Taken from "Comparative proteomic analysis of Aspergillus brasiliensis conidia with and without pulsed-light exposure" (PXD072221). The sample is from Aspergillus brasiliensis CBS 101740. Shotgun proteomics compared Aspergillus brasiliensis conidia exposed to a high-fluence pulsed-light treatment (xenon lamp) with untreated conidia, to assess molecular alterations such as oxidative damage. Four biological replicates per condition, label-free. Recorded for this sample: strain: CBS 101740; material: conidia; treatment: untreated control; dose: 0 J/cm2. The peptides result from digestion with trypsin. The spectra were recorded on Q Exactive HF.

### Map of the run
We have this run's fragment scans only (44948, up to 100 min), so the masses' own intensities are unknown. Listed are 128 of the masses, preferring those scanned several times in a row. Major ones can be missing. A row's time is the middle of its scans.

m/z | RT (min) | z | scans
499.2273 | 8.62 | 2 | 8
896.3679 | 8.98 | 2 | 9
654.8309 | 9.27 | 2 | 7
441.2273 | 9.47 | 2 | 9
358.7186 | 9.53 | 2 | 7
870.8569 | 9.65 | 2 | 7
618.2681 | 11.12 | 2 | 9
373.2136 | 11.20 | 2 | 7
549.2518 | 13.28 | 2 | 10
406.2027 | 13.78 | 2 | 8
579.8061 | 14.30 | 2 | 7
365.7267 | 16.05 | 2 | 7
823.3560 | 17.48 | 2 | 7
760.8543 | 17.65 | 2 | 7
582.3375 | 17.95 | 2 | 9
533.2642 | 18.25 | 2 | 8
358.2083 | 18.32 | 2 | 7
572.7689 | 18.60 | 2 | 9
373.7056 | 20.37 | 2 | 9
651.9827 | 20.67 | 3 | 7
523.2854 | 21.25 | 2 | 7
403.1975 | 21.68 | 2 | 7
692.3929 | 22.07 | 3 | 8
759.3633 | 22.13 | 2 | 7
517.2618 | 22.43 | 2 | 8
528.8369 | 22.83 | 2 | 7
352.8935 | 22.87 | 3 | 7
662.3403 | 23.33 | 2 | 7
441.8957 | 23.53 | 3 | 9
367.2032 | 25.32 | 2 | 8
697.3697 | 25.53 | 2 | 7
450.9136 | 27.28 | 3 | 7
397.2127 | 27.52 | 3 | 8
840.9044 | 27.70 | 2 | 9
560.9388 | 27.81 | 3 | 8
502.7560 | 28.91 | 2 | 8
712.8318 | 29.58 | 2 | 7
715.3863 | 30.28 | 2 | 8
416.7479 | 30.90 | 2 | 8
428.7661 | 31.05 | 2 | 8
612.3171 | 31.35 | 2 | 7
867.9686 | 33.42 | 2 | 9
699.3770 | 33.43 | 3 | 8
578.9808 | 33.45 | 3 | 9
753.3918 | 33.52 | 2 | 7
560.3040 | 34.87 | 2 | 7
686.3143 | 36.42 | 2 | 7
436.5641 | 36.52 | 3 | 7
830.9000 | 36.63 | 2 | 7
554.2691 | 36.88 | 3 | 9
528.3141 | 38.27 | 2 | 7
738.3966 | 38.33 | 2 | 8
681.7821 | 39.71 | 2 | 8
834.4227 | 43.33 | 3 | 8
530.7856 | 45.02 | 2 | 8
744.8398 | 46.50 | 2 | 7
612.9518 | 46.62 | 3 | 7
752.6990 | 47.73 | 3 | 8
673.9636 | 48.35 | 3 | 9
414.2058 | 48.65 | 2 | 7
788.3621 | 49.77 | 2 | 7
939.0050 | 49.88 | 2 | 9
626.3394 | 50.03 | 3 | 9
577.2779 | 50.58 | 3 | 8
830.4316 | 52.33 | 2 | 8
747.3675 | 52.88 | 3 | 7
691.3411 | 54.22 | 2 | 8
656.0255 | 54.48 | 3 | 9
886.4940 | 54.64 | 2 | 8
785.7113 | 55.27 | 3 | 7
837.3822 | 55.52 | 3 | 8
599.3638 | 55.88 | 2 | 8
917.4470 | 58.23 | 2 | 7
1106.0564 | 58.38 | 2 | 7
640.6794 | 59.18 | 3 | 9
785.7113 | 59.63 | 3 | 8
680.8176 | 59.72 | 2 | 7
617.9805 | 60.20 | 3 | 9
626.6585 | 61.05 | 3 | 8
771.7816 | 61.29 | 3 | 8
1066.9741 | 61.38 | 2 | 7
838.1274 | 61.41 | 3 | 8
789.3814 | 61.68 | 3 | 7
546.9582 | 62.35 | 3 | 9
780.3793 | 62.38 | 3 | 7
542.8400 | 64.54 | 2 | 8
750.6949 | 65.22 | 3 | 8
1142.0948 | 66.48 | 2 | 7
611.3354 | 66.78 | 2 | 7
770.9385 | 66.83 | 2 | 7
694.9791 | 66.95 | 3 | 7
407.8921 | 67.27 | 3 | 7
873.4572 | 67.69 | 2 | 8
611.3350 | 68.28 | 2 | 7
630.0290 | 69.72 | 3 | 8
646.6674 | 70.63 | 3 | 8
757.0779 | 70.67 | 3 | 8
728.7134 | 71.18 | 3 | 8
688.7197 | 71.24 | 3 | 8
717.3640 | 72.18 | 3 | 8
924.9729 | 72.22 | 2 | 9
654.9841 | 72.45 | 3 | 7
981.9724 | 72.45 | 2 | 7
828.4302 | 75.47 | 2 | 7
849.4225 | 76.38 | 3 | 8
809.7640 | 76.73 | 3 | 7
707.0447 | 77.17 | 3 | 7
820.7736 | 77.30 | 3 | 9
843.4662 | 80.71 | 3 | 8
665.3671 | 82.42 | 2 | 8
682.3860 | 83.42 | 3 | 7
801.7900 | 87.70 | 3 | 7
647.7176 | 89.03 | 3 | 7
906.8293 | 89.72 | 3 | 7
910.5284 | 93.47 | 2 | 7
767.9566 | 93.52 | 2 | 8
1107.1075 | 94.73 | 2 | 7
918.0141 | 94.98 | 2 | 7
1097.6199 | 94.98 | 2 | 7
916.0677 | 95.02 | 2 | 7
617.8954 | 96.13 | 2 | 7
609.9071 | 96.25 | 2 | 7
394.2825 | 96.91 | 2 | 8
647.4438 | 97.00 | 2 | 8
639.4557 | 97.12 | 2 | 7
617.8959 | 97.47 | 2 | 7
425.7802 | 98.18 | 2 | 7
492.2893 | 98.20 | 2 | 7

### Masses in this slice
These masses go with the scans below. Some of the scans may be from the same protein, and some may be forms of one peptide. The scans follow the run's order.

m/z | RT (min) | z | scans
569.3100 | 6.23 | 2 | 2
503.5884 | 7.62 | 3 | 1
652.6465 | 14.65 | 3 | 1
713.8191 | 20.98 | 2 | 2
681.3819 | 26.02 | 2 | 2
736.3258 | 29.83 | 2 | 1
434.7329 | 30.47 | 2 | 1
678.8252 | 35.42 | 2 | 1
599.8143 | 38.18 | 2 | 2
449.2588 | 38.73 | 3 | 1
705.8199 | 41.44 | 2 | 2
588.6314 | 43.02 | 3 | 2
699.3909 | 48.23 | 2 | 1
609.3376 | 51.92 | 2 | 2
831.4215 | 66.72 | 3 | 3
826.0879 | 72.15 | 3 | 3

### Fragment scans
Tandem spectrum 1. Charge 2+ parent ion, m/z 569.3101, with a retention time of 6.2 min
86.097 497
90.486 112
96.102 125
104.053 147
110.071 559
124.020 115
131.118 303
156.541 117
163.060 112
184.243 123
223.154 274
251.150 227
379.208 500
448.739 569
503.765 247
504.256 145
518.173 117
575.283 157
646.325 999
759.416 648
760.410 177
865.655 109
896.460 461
Best hit: IQHIANTNAR (0.90)
Fragment assignments:
ion	m/z
y6	646.325
y7	759.416
y8^2	448.739
H immonium	110.071
b3	379.208
L/I immonium	86.097
y8	896.460
int HI-CO	223.154
y9-H2O^2	503.765
int HI	251.150
b7-H2O	760.410
y5	575.283
y9-NH3^2	504.256

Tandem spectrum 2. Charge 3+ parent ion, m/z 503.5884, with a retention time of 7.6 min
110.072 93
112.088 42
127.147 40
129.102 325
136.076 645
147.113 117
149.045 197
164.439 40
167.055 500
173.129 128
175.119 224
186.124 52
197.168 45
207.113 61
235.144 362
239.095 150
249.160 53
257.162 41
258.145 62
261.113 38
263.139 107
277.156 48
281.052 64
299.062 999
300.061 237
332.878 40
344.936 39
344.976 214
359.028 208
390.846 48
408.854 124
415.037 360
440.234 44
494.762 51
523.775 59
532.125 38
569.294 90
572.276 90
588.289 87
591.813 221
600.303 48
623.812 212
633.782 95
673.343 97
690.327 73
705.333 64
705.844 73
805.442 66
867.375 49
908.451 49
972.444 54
Best hit: VYAETGRAPAAM[Oxidation]QK (0.90)
Fragment assignments:
ion	m/z
Y immonium	136.076
a2	235.144
y1-H2O	129.102
y12-CH4SO^2	591.813
y12^2	623.812
y1	147.113
b2	263.139
y13-CH4SO^2	673.343
y11^2	588.289
y13^2	705.333
y2-NH3	258.145
y10^2	523.775
R-NH3 immonium	112.088
y2-H2O	257.162

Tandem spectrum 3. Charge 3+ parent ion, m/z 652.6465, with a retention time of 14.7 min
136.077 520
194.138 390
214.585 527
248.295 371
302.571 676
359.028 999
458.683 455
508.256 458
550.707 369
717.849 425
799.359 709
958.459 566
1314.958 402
Best hit: AKERQETDAQYQFADR (0.60)
Fragment assignments:
ion	m/z
y6	799.359
b8	958.459
Y immonium	136.077
y4	508.256

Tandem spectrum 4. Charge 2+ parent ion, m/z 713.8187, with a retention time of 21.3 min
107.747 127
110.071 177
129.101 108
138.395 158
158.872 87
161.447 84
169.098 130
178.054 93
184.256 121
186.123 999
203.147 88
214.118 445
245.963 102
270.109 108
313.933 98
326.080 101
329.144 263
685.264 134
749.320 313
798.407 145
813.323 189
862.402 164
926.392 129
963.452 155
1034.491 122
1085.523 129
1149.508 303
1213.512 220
Best hit: NVDATIQSM[Oxidation]EM[Oxidation]R (0.90)
Fragment assignments:
ion	m/z
a2	186.123
b2	214.118
y6-CH4SO	749.320
b3	329.144
y10	1213.512
y6	813.323
y7-CH4SO	862.402
y8-CH4SO	963.452
y5	685.264
y7	926.392
y9-CH4SO	1034.491

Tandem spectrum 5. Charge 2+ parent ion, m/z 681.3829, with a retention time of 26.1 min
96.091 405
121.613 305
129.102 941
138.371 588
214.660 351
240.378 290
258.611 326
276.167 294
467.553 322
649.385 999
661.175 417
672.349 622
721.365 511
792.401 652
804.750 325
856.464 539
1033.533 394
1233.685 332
Best hit: KSILQAAAVSM[Oxidation]AR (0.90)
Fragment assignments:
ion	m/z
precursor-CH4SO^2	649.385
y8	792.401
y9-CH4SO	856.464
y7	721.365
y10	1033.533
y12	1233.685

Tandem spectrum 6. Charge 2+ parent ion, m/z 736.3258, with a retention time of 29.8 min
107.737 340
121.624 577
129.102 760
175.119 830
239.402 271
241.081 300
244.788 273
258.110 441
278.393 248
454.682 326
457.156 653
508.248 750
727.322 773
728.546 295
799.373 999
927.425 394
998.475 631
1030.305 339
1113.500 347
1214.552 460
Best hit: QETDAQYQFADR (0.99)
Fragment assignments:
ion	m/z
y6	799.373
y1	175.119
precursor-H2O^2	727.322
y4	508.248
b4-NH3	457.156
y8	998.475
y10	1214.552
b2	258.110
y7	927.425
y9	1113.500
b2-NH3	241.081

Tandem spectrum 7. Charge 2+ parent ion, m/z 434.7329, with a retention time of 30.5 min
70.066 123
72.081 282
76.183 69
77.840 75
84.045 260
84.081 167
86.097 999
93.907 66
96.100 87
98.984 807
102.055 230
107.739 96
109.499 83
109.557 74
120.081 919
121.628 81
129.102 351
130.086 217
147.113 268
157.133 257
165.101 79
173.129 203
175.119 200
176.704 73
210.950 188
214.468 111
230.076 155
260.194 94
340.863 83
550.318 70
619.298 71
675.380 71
Best hit: unassigned

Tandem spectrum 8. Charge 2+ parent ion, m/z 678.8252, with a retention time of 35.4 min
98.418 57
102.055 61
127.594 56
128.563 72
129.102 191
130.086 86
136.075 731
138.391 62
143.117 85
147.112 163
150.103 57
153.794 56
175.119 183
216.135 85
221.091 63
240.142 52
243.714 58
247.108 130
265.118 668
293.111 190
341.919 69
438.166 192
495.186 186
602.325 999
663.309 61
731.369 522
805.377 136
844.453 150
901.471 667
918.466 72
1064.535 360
Best hit: EYYGIEPQTTR (0.99)
Fragment assignments:
ion	m/z
y5	602.325
Y immonium	136.075
a2	265.118
y8	901.471
y6	731.369
y9	1064.535
b3-H2O	438.166
b2	293.111
b4-H2O	495.186
y1	175.119
y7	844.453
int YG	221.091
a1	102.055

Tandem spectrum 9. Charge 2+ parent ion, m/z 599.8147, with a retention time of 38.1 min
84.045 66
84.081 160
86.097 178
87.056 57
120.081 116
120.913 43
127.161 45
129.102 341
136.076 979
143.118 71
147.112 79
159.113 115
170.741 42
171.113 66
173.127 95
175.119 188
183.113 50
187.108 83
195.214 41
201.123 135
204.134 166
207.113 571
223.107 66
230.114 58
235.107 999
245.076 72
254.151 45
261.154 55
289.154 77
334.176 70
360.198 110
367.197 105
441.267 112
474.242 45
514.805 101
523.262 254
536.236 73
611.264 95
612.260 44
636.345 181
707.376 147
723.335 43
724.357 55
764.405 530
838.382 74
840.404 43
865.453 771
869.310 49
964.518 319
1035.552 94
Best hit: YAVTGALYANR (0.99)
Fragment assignments:
ion	m/z
b2	235.107
Y immonium	136.076
y8	865.453
a2	207.113
y7	764.405
y9	964.518
y4	523.262
y1	175.119
y5	636.345
L/I immonium	86.097
y6	707.376
int VT	201.123
y3	360.198
int VT-CO	173.127
y10	1035.552
int AV-CO	143.118
b3	334.176
int AV	171.113
int TGA	230.114
N immonium	87.056
int VT-H2O	183.113

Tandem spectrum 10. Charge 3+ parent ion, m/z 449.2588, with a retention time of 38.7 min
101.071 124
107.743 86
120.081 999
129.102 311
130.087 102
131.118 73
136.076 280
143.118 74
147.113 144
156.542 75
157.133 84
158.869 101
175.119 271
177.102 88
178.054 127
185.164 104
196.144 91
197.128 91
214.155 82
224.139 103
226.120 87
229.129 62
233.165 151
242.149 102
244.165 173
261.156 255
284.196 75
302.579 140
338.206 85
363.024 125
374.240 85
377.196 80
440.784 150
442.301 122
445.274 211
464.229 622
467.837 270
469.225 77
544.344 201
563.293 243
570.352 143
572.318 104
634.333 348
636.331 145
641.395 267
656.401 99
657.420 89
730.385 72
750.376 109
Best hit: KSILQAAAVSMAR (0.99)
Fragment assignments:
ion	m/z
y4	464.229
y6	634.333
y1	175.119
b6	641.395
y5	563.293
b5	570.352
Q immonium	101.071
b4	442.301
int AAV	242.149
y3	377.196
y2-NH3	229.129

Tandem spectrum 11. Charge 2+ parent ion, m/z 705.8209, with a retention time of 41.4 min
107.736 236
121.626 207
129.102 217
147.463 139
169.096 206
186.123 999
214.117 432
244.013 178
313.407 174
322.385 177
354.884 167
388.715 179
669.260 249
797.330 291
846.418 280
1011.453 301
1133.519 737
Best hit: NVDATIQSMEM[Oxidation]R (0.45) / NVDATIQSM[Oxidation]EMR (0.40)
The fragments leave the site open.
Fragment assignments for the first candidate:
ion	m/z
a2	186.123
y10-CH4SO	1133.519
b2	214.117
y8	1011.453
y6	797.330
y7-CH4SO	846.418
y5	669.260

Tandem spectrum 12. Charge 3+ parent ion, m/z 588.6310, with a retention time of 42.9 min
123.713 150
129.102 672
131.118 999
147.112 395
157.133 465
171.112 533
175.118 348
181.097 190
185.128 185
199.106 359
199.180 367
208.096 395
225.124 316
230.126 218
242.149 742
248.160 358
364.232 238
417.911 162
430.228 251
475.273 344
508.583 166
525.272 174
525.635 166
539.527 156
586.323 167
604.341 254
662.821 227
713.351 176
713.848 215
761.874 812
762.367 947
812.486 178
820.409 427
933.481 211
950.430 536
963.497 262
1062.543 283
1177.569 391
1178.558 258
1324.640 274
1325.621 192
Best hit: LQPTFDEITDRAETK (0.99)
Fragment assignments:
ion	m/z
y13^2	761.874
b2	242.149
y1-H2O	129.102
y7	820.409
y1	147.112
y10	1177.569
y2	248.160
b2-NH3	225.124
y9	1062.543
y11	1324.640
y5	604.341
y4-H2O	430.228
y11^2	662.821
y12^2+i	713.848
y12^2	713.351
y5-H2O	586.323

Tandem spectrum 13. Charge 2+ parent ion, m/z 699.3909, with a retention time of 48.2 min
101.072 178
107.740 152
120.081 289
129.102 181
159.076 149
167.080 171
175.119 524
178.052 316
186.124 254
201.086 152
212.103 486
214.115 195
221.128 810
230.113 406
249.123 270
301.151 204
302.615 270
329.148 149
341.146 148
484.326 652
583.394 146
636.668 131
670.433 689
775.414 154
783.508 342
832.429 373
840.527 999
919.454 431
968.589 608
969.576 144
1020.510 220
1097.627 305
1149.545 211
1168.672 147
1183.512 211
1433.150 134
Best hit: ASAAEQGLSVPIVR (0.99)
Fragment assignments:
ion	m/z
y8	840.527
y6	670.433
y4	484.326
y9	968.589
y1	175.119
b3-H2O	212.103
b3	230.113
y7	783.508
y10	1097.627
b4	301.151
Q immonium	101.072
int AE	201.086
int AEQ	329.148
b2	159.076
y11	1168.672
y5	583.394

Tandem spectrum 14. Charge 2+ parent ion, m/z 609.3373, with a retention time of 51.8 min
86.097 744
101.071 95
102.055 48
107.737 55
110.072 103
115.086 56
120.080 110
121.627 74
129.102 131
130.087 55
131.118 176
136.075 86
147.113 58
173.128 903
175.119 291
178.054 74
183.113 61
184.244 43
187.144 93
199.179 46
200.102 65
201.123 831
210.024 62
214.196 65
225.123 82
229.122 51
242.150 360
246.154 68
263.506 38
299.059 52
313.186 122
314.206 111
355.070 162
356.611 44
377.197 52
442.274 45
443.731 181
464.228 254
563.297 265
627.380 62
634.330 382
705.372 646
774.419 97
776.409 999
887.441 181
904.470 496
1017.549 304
Compared with scan 10, this peptide measures about 128.09 Da lighter. The peaks in common include scan 10's y1, y3, y4, y5 and y6. Shifted by that mass: scan 10's b4 to 314.206 (b3 here).
Best hit: SILQAAAVSMAR (0.99)
Fragment assignments:
ion	m/z
y8	776.409
a2	173.128
b2	201.123
L/I immonium	86.097
y7	705.372
y9	904.470
y6	634.330
int LQ	242.150
y10	1017.549
y1	175.119
y5	563.297
y4	464.228
y9-H2O^2	443.731
y9-NH3	887.441
int LQA	313.186
b3	314.206
Q immonium	101.071
y2	246.154
int QA	200.102
b2-H2O	183.113
y3	377.197

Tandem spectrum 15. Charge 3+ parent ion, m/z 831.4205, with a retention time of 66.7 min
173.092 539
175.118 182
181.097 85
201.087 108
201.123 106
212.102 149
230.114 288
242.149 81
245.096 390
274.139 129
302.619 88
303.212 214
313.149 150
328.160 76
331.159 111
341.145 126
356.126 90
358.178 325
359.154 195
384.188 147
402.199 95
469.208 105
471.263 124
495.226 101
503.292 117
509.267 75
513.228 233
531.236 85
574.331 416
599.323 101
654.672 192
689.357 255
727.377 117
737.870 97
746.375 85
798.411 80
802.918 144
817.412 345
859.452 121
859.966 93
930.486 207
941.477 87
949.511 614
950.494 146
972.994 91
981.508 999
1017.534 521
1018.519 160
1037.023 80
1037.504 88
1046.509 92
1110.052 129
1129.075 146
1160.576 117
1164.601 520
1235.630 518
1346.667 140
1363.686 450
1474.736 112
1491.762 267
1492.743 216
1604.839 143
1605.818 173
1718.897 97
Best hit: TATGAEPM[Oxidation]ILQQAFSLQDAAEKR (0.99)
Fragment assignments:
ion	m/z
y17^2	981.508
y17-CH4SO^2	949.511
b2	173.092
y9	1017.534
y10	1164.601
y11	1235.630
y12	1363.686
y5	574.331
int PM[Oxidation]	245.096
y7	817.412
int PM[Oxidation]I	358.178
int ATG	230.114
y13	1491.762
y6	689.357
b6-H2O	513.228
y2	303.212
y8	930.486
int TGAE	359.154
y1	175.118
b4-H2O	313.149
int ATG-H2O	212.102
b5-H2O	384.188
y14^2	802.918
y14	1604.839
y12-NH3	1346.667
b3	274.139
y20^2	1110.052
int PM[Oxidation]IL	471.263
y15^2	859.452
y4	503.292
y21^2	1160.576
int PM[Oxidation]ILQQ	727.377
y13-NH3	1474.736
b4	331.159
int AE	201.087
int SL	201.123
int PM[Oxidation]ILQ	599.323
y13-NH3^2	737.870
b5	402.199
y17-NH3^2	972.994
y18-NH3^2	1037.504
y13^2	746.375
b6	531.236
int LQ	242.149
y18-H2O^2	1037.023
int QQA	328.160
y9^2	509.267

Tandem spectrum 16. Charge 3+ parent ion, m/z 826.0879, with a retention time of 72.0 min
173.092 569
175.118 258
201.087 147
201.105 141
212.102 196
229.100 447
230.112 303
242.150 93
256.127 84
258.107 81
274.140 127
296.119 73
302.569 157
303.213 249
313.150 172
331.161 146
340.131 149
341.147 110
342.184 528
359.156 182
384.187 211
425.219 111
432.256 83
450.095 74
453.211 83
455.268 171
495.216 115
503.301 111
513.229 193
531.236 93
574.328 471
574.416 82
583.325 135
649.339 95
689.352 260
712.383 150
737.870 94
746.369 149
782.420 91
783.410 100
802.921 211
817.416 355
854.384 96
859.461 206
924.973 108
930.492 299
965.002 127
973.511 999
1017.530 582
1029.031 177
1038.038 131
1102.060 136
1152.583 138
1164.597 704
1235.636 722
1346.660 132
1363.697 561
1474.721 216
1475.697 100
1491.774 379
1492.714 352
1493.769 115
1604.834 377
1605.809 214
Against scan 15, this peptide measures about 16.00 Da lighter. Shared peaks include scan 15's y8, y9, y10, y11, y12, y14, y14^2 and y15^2. Shifted by that mass, divided by the ion's charge: that scan's y17^2 to 973.511, y20^2 to 1102.060, y21^2 to 1152.583.
Best hit: TATGAEPMILQQAFSLQDAAEKR (0.99)
Fragment assignments:
ion	m/z
y17^2	973.511
y11	1235.636
y10	1164.597
y9	1017.530
b2	173.092
y12	1363.697
int PMI	342.184
y5	574.328
int PM	229.100
y14	1604.834
y7	817.416
int ATG	230.112
y8	930.492
y6	689.352
y1	175.118
y2	303.213
y13-NH3	1474.721
b5-H2O	384.187
y14^2	802.921
y15^2	859.461
int ATG-H2O	212.102
b6-H2O	513.229
int TGAE	359.156
y18-H2O^2	1029.031
b4-H2O	313.150
int PMIL	455.268
int AE	201.087
b4	331.161
int PM-CO	201.105
y21^2	1152.583
y20^2	1102.060
int PMILQ	583.325
y12-NH3	1346.660
y18^2	1038.038
b3	274.140
y17-NH3^2	965.002
y16^2	924.973
y13-NH3^2	737.870
b6	531.236
int LQ	242.150
b3-H2O	256.127
y3	432.256
int GAE	258.107

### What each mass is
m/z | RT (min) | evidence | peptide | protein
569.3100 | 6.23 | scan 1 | IQHIANTNAR | Eisosome protein 1 (A0A1L9UGF9)
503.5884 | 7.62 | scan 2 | VYAETGRAPAAM[Oxidation]QK | Eisosome protein 1 (A0A1L9UGF9)
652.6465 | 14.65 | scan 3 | AKERQETDAQYQFADR (uncertain) | Eisosome protein 1 (A0A1L9UGF9), if the peptide is right
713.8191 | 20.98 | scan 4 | NVDATIQSM[Oxidation]EM[Oxidation]R | Eisosome protein 1 (A0A1L9UGF9)
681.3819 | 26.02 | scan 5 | KSILQAAAVSM[Oxidation]AR | Eisosome protein 1 (A0A1L9UGF9)
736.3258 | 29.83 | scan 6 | QETDAQYQFADR | Eisosome protein 1 (A0A1L9UGF9)
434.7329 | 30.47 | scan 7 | unknown | -
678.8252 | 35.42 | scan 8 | EYYGIEPQTTR | Eisosome protein 1 (A0A1L9UGF9)
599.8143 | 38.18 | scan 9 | YAVTGALYANR | Eisosome protein 1 (A0A1L9UGF9)
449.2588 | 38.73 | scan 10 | KSILQAAAVSMAR | Eisosome protein 1 (A0A1L9UGF9)
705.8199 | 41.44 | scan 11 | NVDATIQSMEM[Oxidation]R (site uncertain) | Eisosome protein 1 (A0A1L9UGF9)
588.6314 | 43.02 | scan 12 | LQPTFDEITDRAETK | Eisosome protein 1 (A0A1L9UGF9)
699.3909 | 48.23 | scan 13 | ASAAEQGLSVPIVR | Eisosome protein 1 (A0A1L9UGF9)
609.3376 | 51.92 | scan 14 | SILQAAAVSMAR | Eisosome protein 1 (A0A1L9UGF9)
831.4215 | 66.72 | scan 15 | TATGAEPM[Oxidation]ILQQAFSLQDAAEKR | Eisosome protein 1 (A0A1L9UGF9)
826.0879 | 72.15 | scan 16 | TATGAEPMILQQAFSLQDAAEKR | Eisosome protein 1 (A0A1L9UGF9)

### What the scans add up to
- Scans 1, 2, 4, 5, 6, 8, 9, 10, 11, 12, 13, 14, 15 and 16: 11 peptides of Eisosome protein 1 (ASPBRDRAFT_45014, A0A1L9UGF9). These scans cover residues 156-166, 199-208, 226-238, 262-284, 301-311, 370-395, 409-420, 442-456 and 825-838 of its 856 residues. Scan 3 may belong here too.